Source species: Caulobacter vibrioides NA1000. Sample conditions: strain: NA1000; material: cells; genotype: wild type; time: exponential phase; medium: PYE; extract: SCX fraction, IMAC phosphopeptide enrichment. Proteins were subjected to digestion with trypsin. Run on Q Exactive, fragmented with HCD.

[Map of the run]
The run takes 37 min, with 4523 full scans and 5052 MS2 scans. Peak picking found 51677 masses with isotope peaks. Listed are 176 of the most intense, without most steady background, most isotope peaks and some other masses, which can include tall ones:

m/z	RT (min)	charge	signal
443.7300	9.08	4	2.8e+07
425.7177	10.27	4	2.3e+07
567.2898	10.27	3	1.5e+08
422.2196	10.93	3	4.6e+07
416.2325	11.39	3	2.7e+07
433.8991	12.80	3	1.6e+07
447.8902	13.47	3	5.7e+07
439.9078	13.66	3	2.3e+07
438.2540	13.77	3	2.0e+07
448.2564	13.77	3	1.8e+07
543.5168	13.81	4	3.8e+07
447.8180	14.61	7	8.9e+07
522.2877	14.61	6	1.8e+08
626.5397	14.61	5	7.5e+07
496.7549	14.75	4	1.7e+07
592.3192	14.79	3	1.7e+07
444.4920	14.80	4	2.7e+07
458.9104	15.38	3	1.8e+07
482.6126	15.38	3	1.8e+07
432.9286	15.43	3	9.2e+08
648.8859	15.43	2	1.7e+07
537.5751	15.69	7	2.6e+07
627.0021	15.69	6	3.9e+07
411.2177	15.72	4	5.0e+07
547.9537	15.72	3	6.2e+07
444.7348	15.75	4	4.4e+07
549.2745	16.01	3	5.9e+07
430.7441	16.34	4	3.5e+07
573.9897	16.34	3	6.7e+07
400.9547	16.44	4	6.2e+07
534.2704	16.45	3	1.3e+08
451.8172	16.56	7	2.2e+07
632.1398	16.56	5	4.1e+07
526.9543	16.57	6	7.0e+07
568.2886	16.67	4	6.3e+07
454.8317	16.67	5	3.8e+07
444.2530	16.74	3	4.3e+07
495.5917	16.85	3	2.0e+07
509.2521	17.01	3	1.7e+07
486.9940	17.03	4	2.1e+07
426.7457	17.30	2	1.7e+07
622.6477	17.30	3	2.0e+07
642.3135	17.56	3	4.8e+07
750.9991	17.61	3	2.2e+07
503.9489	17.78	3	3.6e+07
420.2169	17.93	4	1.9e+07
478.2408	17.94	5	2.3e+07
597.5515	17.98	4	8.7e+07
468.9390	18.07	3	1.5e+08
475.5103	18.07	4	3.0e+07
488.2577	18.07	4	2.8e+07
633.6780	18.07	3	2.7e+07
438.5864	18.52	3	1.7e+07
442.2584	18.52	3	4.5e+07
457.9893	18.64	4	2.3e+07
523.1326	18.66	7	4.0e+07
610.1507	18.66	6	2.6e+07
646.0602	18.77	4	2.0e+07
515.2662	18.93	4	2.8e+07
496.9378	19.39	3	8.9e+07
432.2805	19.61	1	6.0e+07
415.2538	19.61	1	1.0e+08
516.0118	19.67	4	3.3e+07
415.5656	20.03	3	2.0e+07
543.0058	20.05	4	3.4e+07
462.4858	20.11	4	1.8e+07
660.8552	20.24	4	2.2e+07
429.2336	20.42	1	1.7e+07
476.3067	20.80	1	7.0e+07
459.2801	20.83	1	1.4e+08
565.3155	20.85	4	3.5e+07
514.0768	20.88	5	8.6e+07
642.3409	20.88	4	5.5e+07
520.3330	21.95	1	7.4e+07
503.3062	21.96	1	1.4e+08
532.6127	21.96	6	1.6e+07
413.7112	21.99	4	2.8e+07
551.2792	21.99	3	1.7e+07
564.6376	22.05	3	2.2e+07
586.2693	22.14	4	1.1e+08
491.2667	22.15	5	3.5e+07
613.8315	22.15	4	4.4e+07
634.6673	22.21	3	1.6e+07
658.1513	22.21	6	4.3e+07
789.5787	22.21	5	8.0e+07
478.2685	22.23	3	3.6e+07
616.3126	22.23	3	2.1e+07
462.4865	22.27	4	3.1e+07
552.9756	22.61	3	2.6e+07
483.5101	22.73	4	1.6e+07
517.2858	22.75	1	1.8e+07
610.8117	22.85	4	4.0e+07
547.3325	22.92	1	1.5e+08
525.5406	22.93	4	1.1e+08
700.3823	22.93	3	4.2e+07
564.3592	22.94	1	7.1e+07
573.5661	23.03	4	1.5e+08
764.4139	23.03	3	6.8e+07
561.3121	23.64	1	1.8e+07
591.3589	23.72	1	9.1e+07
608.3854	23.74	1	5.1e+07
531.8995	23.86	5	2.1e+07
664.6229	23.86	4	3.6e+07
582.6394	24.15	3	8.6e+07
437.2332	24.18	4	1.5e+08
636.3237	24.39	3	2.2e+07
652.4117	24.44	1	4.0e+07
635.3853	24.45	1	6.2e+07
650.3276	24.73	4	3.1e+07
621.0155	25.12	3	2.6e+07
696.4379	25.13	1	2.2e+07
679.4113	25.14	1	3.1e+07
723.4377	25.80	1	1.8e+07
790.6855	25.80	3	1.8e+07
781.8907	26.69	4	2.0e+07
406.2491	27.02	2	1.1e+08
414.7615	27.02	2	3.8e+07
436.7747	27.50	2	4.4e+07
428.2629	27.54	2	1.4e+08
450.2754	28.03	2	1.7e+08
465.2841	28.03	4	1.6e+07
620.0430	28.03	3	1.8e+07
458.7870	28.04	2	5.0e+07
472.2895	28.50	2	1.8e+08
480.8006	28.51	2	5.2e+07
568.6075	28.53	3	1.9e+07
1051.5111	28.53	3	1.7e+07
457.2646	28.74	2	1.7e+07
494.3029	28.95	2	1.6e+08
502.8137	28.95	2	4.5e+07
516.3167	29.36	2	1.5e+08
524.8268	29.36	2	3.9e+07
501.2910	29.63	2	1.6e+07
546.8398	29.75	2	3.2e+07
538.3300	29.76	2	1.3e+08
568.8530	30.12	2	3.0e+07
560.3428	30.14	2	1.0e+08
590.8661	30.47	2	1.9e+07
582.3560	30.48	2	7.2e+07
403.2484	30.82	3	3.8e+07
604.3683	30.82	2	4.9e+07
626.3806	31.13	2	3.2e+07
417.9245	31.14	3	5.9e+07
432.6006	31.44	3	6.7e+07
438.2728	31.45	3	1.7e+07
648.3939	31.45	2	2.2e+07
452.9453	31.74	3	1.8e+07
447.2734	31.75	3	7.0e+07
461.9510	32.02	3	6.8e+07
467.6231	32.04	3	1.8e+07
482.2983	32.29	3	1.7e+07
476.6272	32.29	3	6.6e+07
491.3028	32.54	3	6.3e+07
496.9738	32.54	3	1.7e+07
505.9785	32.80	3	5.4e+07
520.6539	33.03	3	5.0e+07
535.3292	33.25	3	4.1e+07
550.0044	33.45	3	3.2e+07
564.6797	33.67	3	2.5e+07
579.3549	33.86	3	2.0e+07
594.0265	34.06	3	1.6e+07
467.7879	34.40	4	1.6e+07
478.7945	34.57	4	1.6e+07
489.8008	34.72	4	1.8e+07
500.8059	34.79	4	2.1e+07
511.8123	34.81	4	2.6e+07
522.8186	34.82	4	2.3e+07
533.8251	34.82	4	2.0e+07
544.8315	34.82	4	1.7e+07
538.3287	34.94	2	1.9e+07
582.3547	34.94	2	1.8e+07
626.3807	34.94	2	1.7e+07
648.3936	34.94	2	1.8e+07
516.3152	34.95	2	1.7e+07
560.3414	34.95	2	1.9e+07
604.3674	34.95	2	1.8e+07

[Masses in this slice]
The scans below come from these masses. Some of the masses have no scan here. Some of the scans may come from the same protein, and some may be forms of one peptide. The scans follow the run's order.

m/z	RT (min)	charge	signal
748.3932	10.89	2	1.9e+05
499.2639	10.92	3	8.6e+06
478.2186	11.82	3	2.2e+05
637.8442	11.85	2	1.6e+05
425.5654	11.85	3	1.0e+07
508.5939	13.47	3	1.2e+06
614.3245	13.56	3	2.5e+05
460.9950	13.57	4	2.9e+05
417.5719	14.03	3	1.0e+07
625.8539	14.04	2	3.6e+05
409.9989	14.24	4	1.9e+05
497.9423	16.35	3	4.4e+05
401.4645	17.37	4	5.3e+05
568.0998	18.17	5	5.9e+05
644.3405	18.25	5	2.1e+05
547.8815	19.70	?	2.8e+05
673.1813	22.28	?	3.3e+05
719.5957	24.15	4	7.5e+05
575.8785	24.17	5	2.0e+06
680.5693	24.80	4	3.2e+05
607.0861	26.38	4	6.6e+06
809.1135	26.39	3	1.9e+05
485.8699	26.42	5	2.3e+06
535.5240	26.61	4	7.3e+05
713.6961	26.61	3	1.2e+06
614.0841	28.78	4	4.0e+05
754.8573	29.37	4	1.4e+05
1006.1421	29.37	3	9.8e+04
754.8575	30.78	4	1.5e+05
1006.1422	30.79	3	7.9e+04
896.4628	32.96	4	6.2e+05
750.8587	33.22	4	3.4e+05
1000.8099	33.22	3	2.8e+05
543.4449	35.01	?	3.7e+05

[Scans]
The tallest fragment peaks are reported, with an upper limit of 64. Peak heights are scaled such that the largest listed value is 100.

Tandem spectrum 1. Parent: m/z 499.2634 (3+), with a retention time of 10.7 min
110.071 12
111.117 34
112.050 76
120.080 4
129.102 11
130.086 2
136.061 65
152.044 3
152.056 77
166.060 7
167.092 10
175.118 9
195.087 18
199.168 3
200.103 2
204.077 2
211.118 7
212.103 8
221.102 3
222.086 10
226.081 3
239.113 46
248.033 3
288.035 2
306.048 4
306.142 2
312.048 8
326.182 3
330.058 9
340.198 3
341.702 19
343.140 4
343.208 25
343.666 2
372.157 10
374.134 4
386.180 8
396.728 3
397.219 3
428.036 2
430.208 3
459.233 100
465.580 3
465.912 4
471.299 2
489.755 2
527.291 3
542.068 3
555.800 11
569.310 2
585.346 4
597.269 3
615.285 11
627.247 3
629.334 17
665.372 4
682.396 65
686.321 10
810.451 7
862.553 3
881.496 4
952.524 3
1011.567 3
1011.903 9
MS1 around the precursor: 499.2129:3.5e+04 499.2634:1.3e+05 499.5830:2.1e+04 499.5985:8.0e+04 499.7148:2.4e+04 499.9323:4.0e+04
Likeliest peptide: THFGTAAQPNKPAR
Certainty: 0.99
Annotated peaks: {"y1": 175.118, "y3": 343.208, "y4": 471.299, "y5": 585.346, "y6": 682.396, "y6++": 341.702, "y7": 810.451, "y8": 881.496, "y9": 952.524, "y10++": 527.291, "y11++": 555.800, "y12++": 629.334, "y13+++": 465.580, "b2": 239.113, "b3": 386.180, "b6": 615.285, "b7": 686.321, "b7++": 343.666, "y3-NH3": 326.182, "y6-NH3": 665.372, "y7-NH3++": 397.219, "b2-H2O": 221.102, "b6-H2O": 597.269, "a2": 211.118, "int. FGT": 306.142, "int. PNK": 340.198, "imm(H)": 110.071, "imm(F)": 120.080, "y13+++ isotope": 465.912}

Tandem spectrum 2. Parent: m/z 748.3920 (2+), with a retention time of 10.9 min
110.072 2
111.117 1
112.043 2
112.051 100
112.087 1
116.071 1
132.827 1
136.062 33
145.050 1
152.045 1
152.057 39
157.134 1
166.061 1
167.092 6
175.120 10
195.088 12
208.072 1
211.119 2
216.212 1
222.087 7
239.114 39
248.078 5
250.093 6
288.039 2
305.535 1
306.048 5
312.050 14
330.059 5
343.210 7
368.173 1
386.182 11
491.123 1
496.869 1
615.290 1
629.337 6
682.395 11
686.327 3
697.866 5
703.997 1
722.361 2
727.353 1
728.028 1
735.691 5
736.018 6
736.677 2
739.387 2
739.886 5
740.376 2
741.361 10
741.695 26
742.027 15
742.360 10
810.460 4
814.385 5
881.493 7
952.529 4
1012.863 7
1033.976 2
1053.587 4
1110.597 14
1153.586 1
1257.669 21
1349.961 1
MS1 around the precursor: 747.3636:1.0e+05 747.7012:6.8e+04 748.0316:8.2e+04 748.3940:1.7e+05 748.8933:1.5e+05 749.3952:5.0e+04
The same neutral mass as scan 1, in a different charge state and at about the same time. Recurring here: scan 1's b7, y1, y3, y6, y7, y8, y9 and y12++.
Likeliest peptide: THFGTAAQPNKPAR
Certainty: 0.99
Annotated peaks: {"y1": 175.120, "y3": 343.210, "y6": 682.395, "y7": 810.460, "y8": 881.493, "y9": 952.529, "y10": 1053.587, "y11": 1110.597, "y12": 1257.669, "y12++": 629.337, "y13++": 697.866, "b2": 239.114, "b3": 386.182, "b6": 615.290, "b7": 686.327, "b8": 814.385, "b11": 1153.586, "b3-H2O": 368.173, "a2": 211.119, "prec-H2O++": 739.387, "prec-NH3++": 739.886, "imm(H)": 110.072, "imm(R-NH3)": 112.087}

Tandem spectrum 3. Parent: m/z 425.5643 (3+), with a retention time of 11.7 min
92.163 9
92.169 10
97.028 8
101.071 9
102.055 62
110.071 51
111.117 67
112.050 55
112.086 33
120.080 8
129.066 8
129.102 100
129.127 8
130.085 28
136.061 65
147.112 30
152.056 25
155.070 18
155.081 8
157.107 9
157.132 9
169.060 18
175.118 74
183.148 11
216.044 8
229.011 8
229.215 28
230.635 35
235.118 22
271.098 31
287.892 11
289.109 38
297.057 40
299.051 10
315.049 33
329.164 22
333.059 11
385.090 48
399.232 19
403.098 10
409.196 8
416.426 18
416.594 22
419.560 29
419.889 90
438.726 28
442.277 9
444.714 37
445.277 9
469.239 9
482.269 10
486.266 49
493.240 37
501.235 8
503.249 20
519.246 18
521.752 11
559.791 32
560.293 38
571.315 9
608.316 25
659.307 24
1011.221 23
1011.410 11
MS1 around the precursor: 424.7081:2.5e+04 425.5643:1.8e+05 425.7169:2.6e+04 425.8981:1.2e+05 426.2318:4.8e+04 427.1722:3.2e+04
Likeliest peptide: RIESLSERER
Certainty: 0.95
Annotated peaks: {"y1": 175.118, "y3++": 230.635, "y7++": 438.726, "y8++": 503.249, "y9++": 559.791, "b3": 399.232, "b4": 486.266, "y1-H2O": 157.107, "y5-NH3": 659.307, "b4-NH3": 469.239, "prec-H2O+++": 419.560, "prec-NH3+++": 419.889, "imm(E)": 102.055, "imm(R-NH3)": 112.086, "y9++ isotope": 560.293}

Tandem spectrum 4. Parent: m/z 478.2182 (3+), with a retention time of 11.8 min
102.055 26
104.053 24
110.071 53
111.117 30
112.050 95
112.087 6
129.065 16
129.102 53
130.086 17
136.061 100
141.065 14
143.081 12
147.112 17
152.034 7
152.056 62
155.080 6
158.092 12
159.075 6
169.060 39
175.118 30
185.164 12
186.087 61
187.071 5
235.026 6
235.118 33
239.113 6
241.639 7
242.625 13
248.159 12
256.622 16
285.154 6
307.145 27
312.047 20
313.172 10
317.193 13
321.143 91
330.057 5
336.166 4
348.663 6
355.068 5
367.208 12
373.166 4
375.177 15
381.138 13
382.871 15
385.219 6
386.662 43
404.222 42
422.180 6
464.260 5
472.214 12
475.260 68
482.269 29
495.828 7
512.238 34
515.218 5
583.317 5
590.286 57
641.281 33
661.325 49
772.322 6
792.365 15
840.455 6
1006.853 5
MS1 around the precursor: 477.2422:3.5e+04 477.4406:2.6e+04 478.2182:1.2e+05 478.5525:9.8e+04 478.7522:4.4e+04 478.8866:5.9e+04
Likeliest peptide: SMRHEMADASAAR
Certainty: 0.99
Annotated peaks: {"y1": 175.118, "y3": 317.193, "y4": 404.222, "y5": 475.260, "y6": 590.286, "y7": 661.325, "y8": 792.365, "b3": 375.177, "b4": 512.238, "b4++": 256.622, "b5": 641.281, "b5++": 321.143, "b6": 772.322, "b6++": 386.662, "b7++": 422.180, "b9++": 515.218, "y1-NH3": 158.092, "prec-H2O+++": 472.214, "int. AS-H2O": 141.065, "int. AA": 143.081, "int. AS": 159.075, "int. AD": 187.071, "imm(E)": 102.055, "imm(M)": 104.053, "imm(H)": 110.071, "imm(R-NH3)": 112.087}

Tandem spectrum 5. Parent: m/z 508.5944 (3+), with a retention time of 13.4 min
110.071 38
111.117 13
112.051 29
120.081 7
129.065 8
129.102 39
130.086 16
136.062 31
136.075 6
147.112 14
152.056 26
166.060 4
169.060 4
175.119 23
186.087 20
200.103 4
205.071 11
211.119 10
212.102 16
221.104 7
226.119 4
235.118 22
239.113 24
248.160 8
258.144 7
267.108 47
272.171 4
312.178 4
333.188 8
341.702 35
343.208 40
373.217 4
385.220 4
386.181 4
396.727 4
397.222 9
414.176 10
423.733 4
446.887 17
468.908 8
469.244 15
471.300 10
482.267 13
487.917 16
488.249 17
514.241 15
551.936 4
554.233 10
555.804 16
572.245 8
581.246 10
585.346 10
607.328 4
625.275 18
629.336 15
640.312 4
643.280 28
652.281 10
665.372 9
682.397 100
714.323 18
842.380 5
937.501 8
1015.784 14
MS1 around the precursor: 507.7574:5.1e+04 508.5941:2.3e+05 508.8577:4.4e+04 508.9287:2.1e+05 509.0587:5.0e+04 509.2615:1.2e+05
Relative to scan 2, the neutral mass is about 27.99 Da heavier. The peaks in common include scan 2's y1, y3, y6 and y12++. Shifted by that mass: that scan's b2 to 267.108, b3 to 414.176, b6 to 643.280, b7 to 714.323, b8 to 842.380.
Likeliest peptide: (fo)-THFGTAAQPNKPAR
Certainty: 0.80
Not ruled out: T(fo)HFGTAAQPNKPAR 0.05; none of these 0.15
Too few site-determining ions to place the modification firmly.
Annotated peaks (best match): {"y1": 175.119, "y3": 343.208, "y4": 471.300, "y5": 585.346, "y6": 682.397, "y6++": 341.702, "y11++": 555.804, "y12++": 629.336, "b2": 267.108, "b3": 414.176, "b5": 572.245, "b6": 643.280, "b7": 714.323, "b8": 842.380, "y6-NH3": 665.372, "y6-NH3++": 333.188, "y7-NH3++": 397.222, "b5-H2O": 554.233, "b6-H2O": 625.275, "a2": 239.113, "a3": 386.181, "int. AQ": 200.103, "int. PN": 212.102, "int. QP": 226.119, "imm(H)": 110.071, "imm(F)": 120.081}

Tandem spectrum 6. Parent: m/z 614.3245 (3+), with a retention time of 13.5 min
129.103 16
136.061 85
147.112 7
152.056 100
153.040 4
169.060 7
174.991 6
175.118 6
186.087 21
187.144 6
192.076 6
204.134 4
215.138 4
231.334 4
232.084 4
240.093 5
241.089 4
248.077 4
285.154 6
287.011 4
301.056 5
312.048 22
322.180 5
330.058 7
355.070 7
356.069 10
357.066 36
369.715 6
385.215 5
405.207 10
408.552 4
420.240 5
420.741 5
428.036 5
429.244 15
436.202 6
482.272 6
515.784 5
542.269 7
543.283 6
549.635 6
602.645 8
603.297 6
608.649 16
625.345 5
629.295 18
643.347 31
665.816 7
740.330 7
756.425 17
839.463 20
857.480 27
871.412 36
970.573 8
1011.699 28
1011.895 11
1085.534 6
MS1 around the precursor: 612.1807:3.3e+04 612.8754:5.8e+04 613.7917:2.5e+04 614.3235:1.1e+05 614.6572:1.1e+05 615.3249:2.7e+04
Likeliest peptide: TRVGQTLTINQSHGGSGK
Certainty: 0.99
Annotated peaks: {"y1": 147.112, "y2": 204.134, "y5": 405.207, "y6": 542.269, "y7": 629.295, "y9": 871.412, "y9++": 436.202, "y11": 1085.534, "b6": 643.347, "b6++": 322.180, "b7": 756.425, "b8": 857.480, "b8++": 429.244, "b9": 970.573, "y1-H2O": 129.103, "y8-NH3": 740.330, "b6-H2O": 625.345, "b7-H2O++": 369.715, "b8-H2O": 839.463, "b8-H2O++": 420.240, "prec-NH3+++": 608.649, "int. VGQ": 285.154, "b8-H2O++ isotope": 420.741}

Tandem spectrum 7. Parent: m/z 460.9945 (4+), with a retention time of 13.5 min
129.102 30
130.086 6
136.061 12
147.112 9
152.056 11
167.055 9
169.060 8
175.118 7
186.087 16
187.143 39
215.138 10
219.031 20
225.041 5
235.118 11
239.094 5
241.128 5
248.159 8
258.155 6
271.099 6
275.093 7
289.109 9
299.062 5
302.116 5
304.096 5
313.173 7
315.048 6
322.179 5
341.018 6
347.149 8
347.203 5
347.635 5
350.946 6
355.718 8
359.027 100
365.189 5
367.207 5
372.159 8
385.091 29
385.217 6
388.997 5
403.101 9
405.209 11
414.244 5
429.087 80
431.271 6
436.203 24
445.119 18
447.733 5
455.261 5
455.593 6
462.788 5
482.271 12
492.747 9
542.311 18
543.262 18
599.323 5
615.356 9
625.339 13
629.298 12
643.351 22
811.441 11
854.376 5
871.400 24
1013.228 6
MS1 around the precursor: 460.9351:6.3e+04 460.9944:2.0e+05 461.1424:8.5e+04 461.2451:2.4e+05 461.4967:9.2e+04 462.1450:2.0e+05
Same neutral mass as scan 6, in a different charge state and at about the same time. The peaks in common include scan 6's b6, b6++, y1, y5, y7, y9 and y9++.
Likeliest peptide: TRVGQTLTINQSHGGSGK
Certainty: 0.99
Annotated peaks: {"y1": 147.112, "y5": 405.209, "y7": 629.298, "y9": 871.400, "y9++": 436.203, "y10++": 492.747, "b2": 258.155, "b4": 414.244, "b6": 643.351, "b6++": 322.179, "y1-H2O": 129.102, "y1-NH3": 130.086, "y9-NH3": 854.376, "b2-NH3": 241.128, "b6-H2O": 625.339, "b6-H2O++": 313.173, "a6": 615.356}

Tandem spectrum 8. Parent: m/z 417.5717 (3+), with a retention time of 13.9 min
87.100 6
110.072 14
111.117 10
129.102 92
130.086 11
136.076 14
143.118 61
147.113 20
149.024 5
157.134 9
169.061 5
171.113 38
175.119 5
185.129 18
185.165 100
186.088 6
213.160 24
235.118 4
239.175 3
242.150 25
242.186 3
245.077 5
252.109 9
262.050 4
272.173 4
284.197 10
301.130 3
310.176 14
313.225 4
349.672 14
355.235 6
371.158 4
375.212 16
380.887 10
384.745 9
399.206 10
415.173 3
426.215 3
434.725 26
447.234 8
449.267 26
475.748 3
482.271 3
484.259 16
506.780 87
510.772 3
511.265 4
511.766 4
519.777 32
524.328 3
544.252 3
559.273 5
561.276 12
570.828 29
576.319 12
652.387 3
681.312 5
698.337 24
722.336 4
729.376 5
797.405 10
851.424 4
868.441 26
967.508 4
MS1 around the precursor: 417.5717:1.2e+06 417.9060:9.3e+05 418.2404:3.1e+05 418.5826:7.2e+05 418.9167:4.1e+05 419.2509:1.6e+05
Likeliest peptide: VLAVAVHNHYK
Certainty: 0.99
Annotated peaks: {"y1": 147.113, "y2": 310.176, "y3": 447.234, "y4": 561.276, "y5": 698.337, "y5++": 349.672, "y6": 797.405, "y6++": 399.206, "y7": 868.441, "y7++": 434.725, "y8": 967.508, "y8++": 484.259, "y9++": 519.777, "y10++": 576.319, "b2": 213.160, "b3": 284.197, "y1-H2O": 129.102, "y1-NH3": 130.086, "y4-NH3": 544.252, "y5-NH3": 681.312, "y7-NH3++": 426.215, "y8-NH3++": 475.748, "y9-NH3++": 511.265, "a2": 185.165, "int. AV-CO": 143.118, "int. LA-CO": 157.134, "int. AV": 171.113, "int. LA": 185.129, "int. AVA": 242.150, "int. HN": 252.109, "int. HY": 301.130, "int. LAVA": 355.235, "int. NHY": 415.173, "imm(H)": 110.072, "imm(Y)": 136.076, "y9-NH3++ isotope": 511.766}

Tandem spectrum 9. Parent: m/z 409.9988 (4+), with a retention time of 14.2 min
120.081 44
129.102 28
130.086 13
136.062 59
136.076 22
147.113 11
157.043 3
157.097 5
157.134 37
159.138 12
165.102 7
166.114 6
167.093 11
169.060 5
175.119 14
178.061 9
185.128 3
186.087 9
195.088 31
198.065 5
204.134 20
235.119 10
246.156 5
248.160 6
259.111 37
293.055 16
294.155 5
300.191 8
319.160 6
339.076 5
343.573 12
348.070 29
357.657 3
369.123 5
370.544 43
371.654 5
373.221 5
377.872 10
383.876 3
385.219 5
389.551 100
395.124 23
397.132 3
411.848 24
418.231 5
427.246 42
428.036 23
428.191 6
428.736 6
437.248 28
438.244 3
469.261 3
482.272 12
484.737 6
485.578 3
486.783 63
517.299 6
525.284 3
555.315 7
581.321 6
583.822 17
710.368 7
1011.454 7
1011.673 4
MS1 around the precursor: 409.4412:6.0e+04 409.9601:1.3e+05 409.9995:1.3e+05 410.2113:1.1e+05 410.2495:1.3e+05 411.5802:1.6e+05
Likeliest peptide: not identified

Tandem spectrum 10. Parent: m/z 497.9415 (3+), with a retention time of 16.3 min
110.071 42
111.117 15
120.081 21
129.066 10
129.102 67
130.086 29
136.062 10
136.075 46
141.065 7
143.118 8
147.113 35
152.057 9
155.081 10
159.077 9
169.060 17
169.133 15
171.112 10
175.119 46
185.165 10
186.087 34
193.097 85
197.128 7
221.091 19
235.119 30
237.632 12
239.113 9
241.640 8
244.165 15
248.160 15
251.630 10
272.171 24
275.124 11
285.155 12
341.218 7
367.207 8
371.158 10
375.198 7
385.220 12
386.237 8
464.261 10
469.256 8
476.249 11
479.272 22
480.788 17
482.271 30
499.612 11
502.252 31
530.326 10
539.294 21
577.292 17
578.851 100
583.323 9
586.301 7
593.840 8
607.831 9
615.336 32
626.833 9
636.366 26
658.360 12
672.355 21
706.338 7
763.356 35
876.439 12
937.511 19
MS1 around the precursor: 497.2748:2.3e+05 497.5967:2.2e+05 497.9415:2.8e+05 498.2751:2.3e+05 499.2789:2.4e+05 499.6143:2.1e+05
Likeliest peptide: GYDPVYGARPLKR
Certainty: 0.90
Annotated peaks: {"y1": 175.119, "y8++": 480.788, "y9++": 530.326, "y10++": 578.851, "y10+++": 386.237, "y11++": 636.366, "b2": 221.091, "b11-H2O++": 586.301, "a2": 193.097, "imm(Y)": 136.075}
Likely also present: HHNLLIGETTAER (3+), giving b2 275.124, y3 375.198, y4 476.249, b4 502.252, y5 577.292, b5 615.336, y6 706.338, y7 763.356, y8 876.439

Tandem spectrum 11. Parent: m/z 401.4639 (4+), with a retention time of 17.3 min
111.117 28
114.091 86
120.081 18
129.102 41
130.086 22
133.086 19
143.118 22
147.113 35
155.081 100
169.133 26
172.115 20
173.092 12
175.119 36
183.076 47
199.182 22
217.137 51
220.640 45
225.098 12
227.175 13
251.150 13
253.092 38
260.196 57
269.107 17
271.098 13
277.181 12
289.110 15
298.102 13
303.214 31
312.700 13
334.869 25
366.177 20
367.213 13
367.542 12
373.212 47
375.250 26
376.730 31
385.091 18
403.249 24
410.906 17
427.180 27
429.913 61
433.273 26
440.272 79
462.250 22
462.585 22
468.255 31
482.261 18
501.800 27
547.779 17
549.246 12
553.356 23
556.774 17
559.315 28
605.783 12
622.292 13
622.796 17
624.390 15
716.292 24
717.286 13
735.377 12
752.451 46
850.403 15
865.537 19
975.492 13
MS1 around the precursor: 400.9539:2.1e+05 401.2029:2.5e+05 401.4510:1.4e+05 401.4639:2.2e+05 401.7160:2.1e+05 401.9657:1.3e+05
Likeliest peptide: EADGLDHLGAAIHKR
Certainty: 0.99
Annotated peaks: {"y1": 175.119, "y2": 303.214, "y3": 440.272, "y3++": 220.640, "y4": 553.356, "y4++": 277.181, "y5": 624.390, "y5++": 312.700, "y7": 752.451, "y7++": 376.730, "y8": 865.537, "y8++": 433.273, "y9++": 501.800, "y9+++": 334.869, "y10++": 559.315, "y10+++": 373.212, "y11+++": 410.906, "y12+++": 429.913, "y13+++": 468.255, "b2-H2O": 183.076, "b3-H2O": 298.102, "a2": 173.092, "int. LDH": 366.177}

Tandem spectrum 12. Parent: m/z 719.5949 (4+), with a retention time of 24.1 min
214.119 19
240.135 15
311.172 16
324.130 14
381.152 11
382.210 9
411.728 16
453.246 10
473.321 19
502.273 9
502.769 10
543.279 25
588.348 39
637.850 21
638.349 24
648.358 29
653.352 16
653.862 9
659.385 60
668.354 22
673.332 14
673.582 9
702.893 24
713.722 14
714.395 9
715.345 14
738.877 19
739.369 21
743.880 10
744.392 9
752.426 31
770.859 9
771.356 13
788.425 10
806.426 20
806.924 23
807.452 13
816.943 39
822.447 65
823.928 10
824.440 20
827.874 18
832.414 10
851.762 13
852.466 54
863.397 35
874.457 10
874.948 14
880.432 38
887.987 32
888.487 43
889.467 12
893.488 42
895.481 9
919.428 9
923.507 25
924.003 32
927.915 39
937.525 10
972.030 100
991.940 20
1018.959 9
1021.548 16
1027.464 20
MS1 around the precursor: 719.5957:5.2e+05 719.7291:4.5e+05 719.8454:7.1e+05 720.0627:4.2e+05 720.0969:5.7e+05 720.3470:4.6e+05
Likeliest peptide: ADHGPSANGMAFRVENAEQAYADAVKR
Certainty: 0.90
Annotated peaks: {"y4": 473.321, "y5": 588.348, "y6": 659.385, "y7": 822.447, "y7++": 411.728, "y8": 893.488, "y9": 1021.548, "y23+++": 832.414, "b3": 324.130, "b4": 381.152, "b15++": 770.859, "b16++": 827.874, "b17++": 863.397, "b18++": 927.915, "b19++": 991.940, "b20++": 1027.464, "y9-H2O++": 502.273, "y9-NH3++": 502.769, "b20-NH3++": 1018.959, "prec-NH3++++": 715.345, "b15++ isotope": 771.356}

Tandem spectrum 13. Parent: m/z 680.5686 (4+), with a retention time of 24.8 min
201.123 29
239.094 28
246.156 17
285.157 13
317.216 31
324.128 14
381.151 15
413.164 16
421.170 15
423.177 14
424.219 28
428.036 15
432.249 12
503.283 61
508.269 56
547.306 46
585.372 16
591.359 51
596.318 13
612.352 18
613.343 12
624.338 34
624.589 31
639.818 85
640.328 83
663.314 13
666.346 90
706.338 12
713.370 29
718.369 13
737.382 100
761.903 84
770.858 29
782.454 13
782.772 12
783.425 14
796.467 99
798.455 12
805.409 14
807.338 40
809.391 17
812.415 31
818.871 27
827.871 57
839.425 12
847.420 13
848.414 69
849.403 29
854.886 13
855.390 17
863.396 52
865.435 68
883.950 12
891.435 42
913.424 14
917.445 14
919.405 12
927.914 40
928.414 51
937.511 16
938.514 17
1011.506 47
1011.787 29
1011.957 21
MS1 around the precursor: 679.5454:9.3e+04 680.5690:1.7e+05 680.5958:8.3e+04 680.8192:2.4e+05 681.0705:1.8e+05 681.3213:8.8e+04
Relative to scan 12, the neutral mass is about 156.11 Da lighter. Shared peaks include scan 12's b3, b4, b15++, b16++, b17++ and b18++. Moved by the same mass: scan 12's y4 to 317.216 (y3 here), y5 to 432.249 (y4 here), y6 to 503.283 (y5 here), y7 to 666.346 (y6 here), y8 to 737.382 (y7 here).
Likeliest peptide: ADHGPSANGMAFRVENAEQAYADAVK
Certainty: 0.99
Annotated peaks: {"y3": 317.216, "y4": 432.249, "y5": 503.283, "y6": 666.346, "y7": 737.382, "y8": 865.435, "y16++": 891.435, "b3": 324.128, "b4": 381.151, "b9": 807.338, "b14++": 706.338, "b15++": 770.858, "b16++": 827.871, "b17++": 863.396, "b18++": 927.914, "y8-H2O": 847.420, "y8-NH3": 848.414, "y8-H2O++": 424.219, "b16-H2O++": 818.871, "b17-NH3++": 854.886, "b18-NH3++": 919.405, "int. AYAD": 421.170, "b17-NH3++ isotope": 855.390, "b18++ isotope": 928.414}

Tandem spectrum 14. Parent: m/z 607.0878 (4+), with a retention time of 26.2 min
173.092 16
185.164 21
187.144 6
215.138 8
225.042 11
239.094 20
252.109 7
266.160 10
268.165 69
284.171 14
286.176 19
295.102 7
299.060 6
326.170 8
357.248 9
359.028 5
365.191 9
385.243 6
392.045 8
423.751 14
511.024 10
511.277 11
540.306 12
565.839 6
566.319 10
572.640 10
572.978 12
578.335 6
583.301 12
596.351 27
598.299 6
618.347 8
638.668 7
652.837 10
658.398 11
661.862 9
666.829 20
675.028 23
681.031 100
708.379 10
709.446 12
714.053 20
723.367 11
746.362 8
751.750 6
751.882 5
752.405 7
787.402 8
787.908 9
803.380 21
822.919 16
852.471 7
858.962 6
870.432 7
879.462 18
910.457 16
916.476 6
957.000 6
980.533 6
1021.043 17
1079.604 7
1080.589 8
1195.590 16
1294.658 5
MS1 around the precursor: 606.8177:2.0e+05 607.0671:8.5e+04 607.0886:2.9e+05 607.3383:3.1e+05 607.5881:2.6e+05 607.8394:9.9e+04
Likeliest peptide: ATLVPLDLREADGLDHLGAAIHK
Certainty: 0.90
Annotated peaks: {"y2": 284.171, "y6": 596.351, "y8++": 423.751, "y11++": 566.319, "y16+++": 572.640, "y19++": 1021.043, "y19+++": 681.031, "y20+++": 714.053, "y21+++": 751.750, "b2": 173.092, "b3": 286.176, "b4": 385.243, "y2-H2O": 266.160, "b3-H2O": 268.165, "a4": 357.248, "int. TL-CO": 187.144, "int. TL": 215.138, "int. PLD": 326.170, "y16+++ isotope": 572.978}
Likely also present: NHLFAYGLDASGVVQGHPVALMK (4+), giving b2 252.109, b3 365.191, b5 583.301, y6 658.398, b6 746.362, b7 803.380, y8 852.471, y9 980.533, y10 1079.604

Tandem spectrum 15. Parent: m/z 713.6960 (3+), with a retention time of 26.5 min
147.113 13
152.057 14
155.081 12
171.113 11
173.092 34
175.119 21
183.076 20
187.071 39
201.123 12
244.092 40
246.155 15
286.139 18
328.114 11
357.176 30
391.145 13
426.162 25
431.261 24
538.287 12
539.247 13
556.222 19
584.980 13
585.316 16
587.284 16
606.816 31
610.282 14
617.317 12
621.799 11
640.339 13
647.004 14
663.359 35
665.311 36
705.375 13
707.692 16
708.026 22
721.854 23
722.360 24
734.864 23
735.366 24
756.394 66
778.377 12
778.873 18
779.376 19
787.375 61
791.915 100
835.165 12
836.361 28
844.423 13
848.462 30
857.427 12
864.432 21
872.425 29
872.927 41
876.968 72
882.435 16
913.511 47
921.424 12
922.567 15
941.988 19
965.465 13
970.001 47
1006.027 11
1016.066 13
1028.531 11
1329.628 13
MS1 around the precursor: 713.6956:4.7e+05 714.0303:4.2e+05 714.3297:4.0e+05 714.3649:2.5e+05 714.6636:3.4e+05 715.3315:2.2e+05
Likeliest peptide: EAGEGLAWLHLAGEGYPGRR
Certainty: 0.99
Annotated peaks: {"y1": 175.119, "y6": 705.375, "y10++": 538.287, "y11++": 606.816, "y12++": 663.359, "y13++": 756.394, "y14++": 791.915, "y15++": 848.462, "y16++": 876.968, "y18++": 970.001, "y18+++": 647.004, "b2-H2O": 183.076, "b5-H2O": 426.162, "b6-H2O": 539.247, "b7-H2O": 610.282, "a2": 173.092, "prec-H2O+++": 707.692, "prec-NH3+++": 708.026, "int. GEG": 244.092, "int. GEGL": 357.176}

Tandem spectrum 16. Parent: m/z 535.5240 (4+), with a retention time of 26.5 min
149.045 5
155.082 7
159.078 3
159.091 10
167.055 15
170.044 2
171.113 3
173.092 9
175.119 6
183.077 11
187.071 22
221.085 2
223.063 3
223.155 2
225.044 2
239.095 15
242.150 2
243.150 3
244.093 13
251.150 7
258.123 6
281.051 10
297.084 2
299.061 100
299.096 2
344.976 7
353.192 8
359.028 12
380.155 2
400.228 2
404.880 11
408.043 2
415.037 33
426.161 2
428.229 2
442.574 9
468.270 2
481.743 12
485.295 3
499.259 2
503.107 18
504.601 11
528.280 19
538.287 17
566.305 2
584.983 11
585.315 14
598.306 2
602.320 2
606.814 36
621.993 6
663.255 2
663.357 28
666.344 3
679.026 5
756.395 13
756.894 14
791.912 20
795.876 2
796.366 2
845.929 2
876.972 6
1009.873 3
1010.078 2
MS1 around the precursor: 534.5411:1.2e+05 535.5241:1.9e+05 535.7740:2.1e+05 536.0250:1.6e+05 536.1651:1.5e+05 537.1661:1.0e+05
Same neutral mass as scan 15, in a different charge state and at about the same time. Recurring here: that scan's y1, y10++, y11++, y12++, y13++, y14++ and y16++.
Likeliest peptide: EAGEGLAWLHLAGEGYPGRR
Certainty: 0.99
Annotated peaks: {"y1": 175.119, "y4": 485.295, "y4++": 243.150, "y6++": 353.192, "y9++": 481.743, "y10++": 538.287, "y11++": 606.814, "y11+++": 404.880, "y12++": 663.357, "y12+++": 442.574, "y13++": 756.395, "y13+++": 504.601, "y14++": 791.912, "y14+++": 528.280, "y16++": 876.972, "y16+++": 584.983, "y4-NH3": 468.270, "y11-NH3++": 598.306, "b2-H2O": 183.077, "b5-H2O": 426.161, "b8-H2O": 796.366, "a2": 173.092, "int. PG": 155.082, "int. GE-CO": 159.078, "int. GL": 171.113, "int. GE": 187.071, "int. LH-CO": 223.155, "int. GLA": 242.150, "int. GEG": 244.093, "int. LH": 251.150, "int. AW": 258.123, "int. GLAW": 428.229, "imm(W)": 159.091, "y16+++ isotope": 585.315, "y13++ isotope": 756.894}

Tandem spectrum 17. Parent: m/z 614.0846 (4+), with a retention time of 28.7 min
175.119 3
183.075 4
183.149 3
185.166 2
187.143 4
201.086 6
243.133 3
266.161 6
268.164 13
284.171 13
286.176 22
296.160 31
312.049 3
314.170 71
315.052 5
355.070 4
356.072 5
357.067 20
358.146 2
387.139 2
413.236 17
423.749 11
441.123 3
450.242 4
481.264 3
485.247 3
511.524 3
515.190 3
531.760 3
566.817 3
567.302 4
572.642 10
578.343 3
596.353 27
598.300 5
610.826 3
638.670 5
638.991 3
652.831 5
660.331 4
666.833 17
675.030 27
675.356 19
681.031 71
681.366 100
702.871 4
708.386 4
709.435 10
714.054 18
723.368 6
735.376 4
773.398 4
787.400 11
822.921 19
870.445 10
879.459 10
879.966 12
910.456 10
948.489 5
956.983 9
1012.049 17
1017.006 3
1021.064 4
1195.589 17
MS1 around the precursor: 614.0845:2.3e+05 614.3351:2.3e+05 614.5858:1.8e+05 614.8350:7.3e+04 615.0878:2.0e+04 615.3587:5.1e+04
Likeliest peptide: (fo)-ATLVPLDLREADGLDHLGAAIHK
Certainty: 0.40
Not ruled out: none of these 0.60
Annotated peaks: {"y2": 284.171, "y6": 596.353, "y7": 709.435, "y8++": 423.749, "y9++": 481.264, "y16+++": 572.642, "y19+++": 681.031, "y20+++": 714.054, "b2": 201.086, "b3": 314.170, "b4": 413.236, "y2-H2O": 266.161, "b2-H2O": 183.075, "b3-H2O": 296.160, "a3": 286.176, "y19+++ isotope": 681.366}

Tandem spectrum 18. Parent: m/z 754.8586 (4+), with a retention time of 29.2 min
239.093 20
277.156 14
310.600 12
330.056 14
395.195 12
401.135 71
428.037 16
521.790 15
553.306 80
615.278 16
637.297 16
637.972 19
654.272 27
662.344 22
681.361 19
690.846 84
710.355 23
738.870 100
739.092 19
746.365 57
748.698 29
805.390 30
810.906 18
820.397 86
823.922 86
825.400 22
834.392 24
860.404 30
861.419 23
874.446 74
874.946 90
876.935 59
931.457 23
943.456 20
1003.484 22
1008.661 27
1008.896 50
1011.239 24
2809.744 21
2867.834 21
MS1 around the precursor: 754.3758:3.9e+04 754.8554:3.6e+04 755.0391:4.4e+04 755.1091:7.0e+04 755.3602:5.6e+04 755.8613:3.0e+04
Likeliest peptide: (pyro)-QPIHAMAGAAADM(ox)LMQGVEREEGAPPPSR
Certainty: 0.90
Annotated peaks: {"y5": 553.306, "y5++": 277.156, "y7": 681.361, "y12++": 662.344, "y13++": 690.846, "y15++": 820.397, "y16++": 876.935, "b8++": 395.195, "b9": 860.404, "b10": 931.457, "y14-NH3++": 746.365}

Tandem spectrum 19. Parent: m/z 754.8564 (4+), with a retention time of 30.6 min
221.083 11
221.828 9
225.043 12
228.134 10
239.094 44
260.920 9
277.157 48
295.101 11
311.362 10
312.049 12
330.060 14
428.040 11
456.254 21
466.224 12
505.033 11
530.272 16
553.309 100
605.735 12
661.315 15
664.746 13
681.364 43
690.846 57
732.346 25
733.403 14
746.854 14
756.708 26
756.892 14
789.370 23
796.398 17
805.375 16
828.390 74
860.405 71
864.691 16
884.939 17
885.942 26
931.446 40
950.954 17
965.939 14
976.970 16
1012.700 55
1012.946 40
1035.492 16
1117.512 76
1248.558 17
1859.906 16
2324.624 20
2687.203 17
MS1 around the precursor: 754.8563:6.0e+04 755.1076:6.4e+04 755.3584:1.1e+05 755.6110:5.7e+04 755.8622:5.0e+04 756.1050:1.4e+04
The same precursor as scan 18. A modification may sit on another residue here, which would move the fragments between the two sites. Shared peaks include scan 18's b9, b10, y5, y5++, y7 and y13++.
Likeliest peptide: (pyro)-QPIHAMAGAAADMLM(ox)QGVEREEGAPPPSR
Certainty: 0.90
Annotated peaks: {"y4": 456.254, "y5": 553.309, "y5++": 277.157, "y7": 681.364, "y13++": 690.846, "y15++": 828.390, "y16++": 884.939, "b5": 530.272, "b6": 661.315, "b7": 732.346, "b8": 789.370, "b9": 860.405, "b10": 931.446, "b10++": 466.224, "b12": 1117.512, "b13": 1248.558, "y15-CH4SO++": 796.398}

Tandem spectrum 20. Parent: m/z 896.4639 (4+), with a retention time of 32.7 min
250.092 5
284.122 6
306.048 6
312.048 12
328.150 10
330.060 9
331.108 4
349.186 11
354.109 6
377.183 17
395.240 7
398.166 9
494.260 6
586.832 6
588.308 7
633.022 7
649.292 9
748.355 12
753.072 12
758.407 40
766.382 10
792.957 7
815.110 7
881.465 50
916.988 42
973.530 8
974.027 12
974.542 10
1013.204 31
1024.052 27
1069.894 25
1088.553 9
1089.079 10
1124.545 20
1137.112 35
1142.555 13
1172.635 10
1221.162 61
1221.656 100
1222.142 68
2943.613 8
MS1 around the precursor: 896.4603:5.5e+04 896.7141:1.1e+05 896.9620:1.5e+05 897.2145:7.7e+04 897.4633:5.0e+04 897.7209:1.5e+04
Likeliest peptide: SAAFPGENPATVPAPETIAPFMVDLLRTDREAAK
Certainty: 0.90
Annotated peaks: {"y10++": 586.832, "y15++": 881.465, "y16++": 916.988, "y17++": 973.530, "y18++": 1024.052, "y20++": 1137.112, "y20+++": 758.407, "y21++": 1172.635, "y22++": 1221.162, "b4": 377.183, "b12": 1142.555, "b12-H2O": 1124.545, "a4": 349.186, "int. PET": 328.150, "int. PGEN": 398.166, "y17++ isotope": 974.027, "y22++ isotope": 1221.656}

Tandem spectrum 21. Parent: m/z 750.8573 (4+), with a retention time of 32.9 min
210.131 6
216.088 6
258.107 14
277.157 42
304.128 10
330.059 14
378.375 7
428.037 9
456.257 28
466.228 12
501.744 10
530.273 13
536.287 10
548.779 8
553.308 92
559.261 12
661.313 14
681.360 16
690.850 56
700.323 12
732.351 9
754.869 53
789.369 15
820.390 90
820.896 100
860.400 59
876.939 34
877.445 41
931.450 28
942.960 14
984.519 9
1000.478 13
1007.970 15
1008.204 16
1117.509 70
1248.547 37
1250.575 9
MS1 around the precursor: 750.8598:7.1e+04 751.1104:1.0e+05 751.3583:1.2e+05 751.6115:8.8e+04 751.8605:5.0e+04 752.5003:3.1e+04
Compared with scan 19, the neutral mass is about 16.00 Da lighter. Recurring here: scan 19's b10++, b12, b13, y4, y5, y5++, y7 and y13++. Shifted by that mass, divided by the ion's charge: scan 19's y15++ to 820.390, y16++ to 876.939.
Likeliest peptide: (pyro)-QPIHAMAGAAADMLMQGVEREEGAPPPSR
Certainty: 0.99
Annotated peaks: {"y4": 456.257, "y5": 553.308, "y5++": 277.157, "y7": 681.360, "y13++": 690.850, "y14++": 754.869, "y15++": 820.390, "y16++": 876.939, "b5": 530.273, "b6": 661.313, "b7": 732.351, "b8": 789.369, "b9": 860.400, "b10": 931.450, "b10++": 466.228, "b11++": 501.744, "b12": 1117.509, "b12++": 559.261, "b13": 1248.547, "y5-NH3": 536.287, "int. AAD": 258.107, "y15++ isotope": 820.896, "y16++ isotope": 877.445}

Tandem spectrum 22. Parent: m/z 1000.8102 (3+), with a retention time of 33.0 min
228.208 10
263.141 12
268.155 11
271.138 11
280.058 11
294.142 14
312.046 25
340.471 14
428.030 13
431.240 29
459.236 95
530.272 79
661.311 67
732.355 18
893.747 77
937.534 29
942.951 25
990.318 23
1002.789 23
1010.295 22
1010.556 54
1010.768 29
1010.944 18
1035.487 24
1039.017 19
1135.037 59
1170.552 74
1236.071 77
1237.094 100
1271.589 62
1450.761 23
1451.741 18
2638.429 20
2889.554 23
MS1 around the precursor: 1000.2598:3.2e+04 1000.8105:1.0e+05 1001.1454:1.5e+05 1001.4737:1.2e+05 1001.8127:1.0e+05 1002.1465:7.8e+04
Same neutral mass as scan 21, in a different charge state and at about the same time. Recurring here: that scan's b5, b6 and b7.
Likeliest peptide: (pyro)-QPIHAMAGAAADMLMQGVEREEGAPPPSR
Certainty: 0.60
Not ruled out: none of these 0.40
Annotated peaks: {"y19++": 1035.487, "y22++": 1135.037, "y23++": 1170.552, "y24++": 1236.071, "y25++": 1271.589, "y26+++": 893.747, "b4": 459.236, "b5": 530.272, "b6": 661.311, "b7": 732.355, "y5-H2O++": 268.155, "a4": 431.240, "int. AGAA": 271.138}

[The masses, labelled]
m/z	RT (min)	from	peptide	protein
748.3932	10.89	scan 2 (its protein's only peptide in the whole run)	THFGTAAQPNKPAR	Endoribonuclease L-PSP (A0A0H3C8R2) (rests on one peptide)
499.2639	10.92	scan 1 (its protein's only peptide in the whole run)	THFGTAAQPNKPAR	Endoribonuclease L-PSP (A0A0H3C8R2) (rests on one peptide)
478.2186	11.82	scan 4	SMRHEMADASAAR	Fe-S cluster assembly protein HesB (A0A258D762)
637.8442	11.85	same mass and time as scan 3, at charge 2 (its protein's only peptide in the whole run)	RIESLSERER	fixJ (rests on one peptide)
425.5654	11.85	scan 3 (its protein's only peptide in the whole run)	RIESLSERER	fixJ (rests on one peptide)
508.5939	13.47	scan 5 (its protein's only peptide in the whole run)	(fo)-THFGTAAQPNKPAR (site uncertain)	Endoribonuclease L-PSP (A0A0H3C8R2) (rests on one peptide)
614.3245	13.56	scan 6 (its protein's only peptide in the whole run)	TRVGQTLTINQSHGGSGK	ABC-type sulfate transport system, periplasmic component (A0A0H3C475) (rests on one peptide)
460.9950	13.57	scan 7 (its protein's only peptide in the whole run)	TRVGQTLTINQSHGGSGK	ABC-type sulfate transport system, periplasmic component (A0A0H3C475) (rests on one peptide)
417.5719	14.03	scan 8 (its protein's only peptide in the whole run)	VLAVAVHNHYK	clpX (rests on one peptide)
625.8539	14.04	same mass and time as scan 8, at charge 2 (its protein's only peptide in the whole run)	VLAVAVHNHYK	clpX (rests on one peptide)
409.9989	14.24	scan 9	not assigned	-
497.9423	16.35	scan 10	GYDPVYGARPLKR	clpB
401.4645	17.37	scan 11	EADGLDHLGAAIHKR	Short chain dehydrogenase (A0A0H3C836)
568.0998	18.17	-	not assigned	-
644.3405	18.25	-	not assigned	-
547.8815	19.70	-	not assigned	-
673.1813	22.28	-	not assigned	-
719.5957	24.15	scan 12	ADHGPSANGMAFRVENAEQAYADAVKR	4-hydroxyphenylpyruvate dioxygenase (A0A0H3CB33)
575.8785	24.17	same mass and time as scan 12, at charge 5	ADHGPSANGMAFRVENAEQAYADAVKR	4-hydroxyphenylpyruvate dioxygenase (A0A0H3CB33)
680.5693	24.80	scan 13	ADHGPSANGMAFRVENAEQAYADAVK	4-hydroxyphenylpyruvate dioxygenase (A0A0H3CB33)
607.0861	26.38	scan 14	ATLVPLDLREADGLDHLGAAIHK	Short chain dehydrogenase (A0A0H3C836)
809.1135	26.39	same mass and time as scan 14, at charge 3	ATLVPLDLREADGLDHLGAAIHK	Short chain dehydrogenase (A0A0H3C836)
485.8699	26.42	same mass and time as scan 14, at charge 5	ATLVPLDLREADGLDHLGAAIHK	Short chain dehydrogenase (A0A0H3C836)
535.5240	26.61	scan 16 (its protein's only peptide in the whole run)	EAGEGLAWLHLAGEGYPGRR	thrB (rests on one peptide)
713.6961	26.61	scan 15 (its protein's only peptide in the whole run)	EAGEGLAWLHLAGEGYPGRR	thrB (rests on one peptide)
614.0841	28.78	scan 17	(fo)-ATLVPLDLREADGLDHLGAAIHK (only a guess)	Short chain dehydrogenase (A0A0H3C836), if the peptide is right
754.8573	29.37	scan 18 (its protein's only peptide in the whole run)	(pyro)-QPIHAMAGAAADM(ox)LMQGVEREEGAPPPSR	LacI-family transcriptional regulator (A0A0H3C9V7) (rests on one peptide)
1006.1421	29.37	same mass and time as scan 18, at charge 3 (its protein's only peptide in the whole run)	(pyro)-QPIHAMAGAAADM(ox)LMQGVEREEGAPPPSR	LacI-family transcriptional regulator (A0A0H3C9V7) (rests on one peptide)
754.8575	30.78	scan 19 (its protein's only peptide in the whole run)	(pyro)-QPIHAMAGAAADMLM(ox)QGVEREEGAPPPSR	LacI-family transcriptional regulator (A0A0H3C9V7) (rests on one peptide)
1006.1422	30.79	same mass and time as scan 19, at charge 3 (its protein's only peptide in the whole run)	(pyro)-QPIHAMAGAAADMLM(ox)QGVEREEGAPPPSR	LacI-family transcriptional regulator (A0A0H3C9V7) (rests on one peptide)
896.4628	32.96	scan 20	SAAFPGENPATVPAPETIAPFMVDLLRTDREAAK	Short chain dehydrogenase (A0A0H3C836)
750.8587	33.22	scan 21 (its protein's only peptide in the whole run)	(pyro)-QPIHAMAGAAADMLMQGVEREEGAPPPSR	LacI-family transcriptional regulator (A0A0H3C9V7) (rests on one peptide)
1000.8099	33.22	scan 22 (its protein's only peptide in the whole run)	(pyro)-QPIHAMAGAAADMLMQGVEREEGAPPPSR (uncertain)	LacI-family transcriptional regulator (A0A0H3C9V7), if the peptide is right (rests on one peptide)
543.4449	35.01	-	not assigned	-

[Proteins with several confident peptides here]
- Scans 11, 14 and 20: 3 peptides of Short chain dehydrogenase (CCNA_01728, A0A0H3C836). These scans cover residues 63-86 and 201-234 of its 251 residues. Scan 17 may belong here too.
- Scans 12 and 13: 2 peptides of 4-hydroxyphenylpyruvate dioxygenase (CCNA_02616, A0A0H3CB33). These scans cover residues 73-99 of its 357 residues.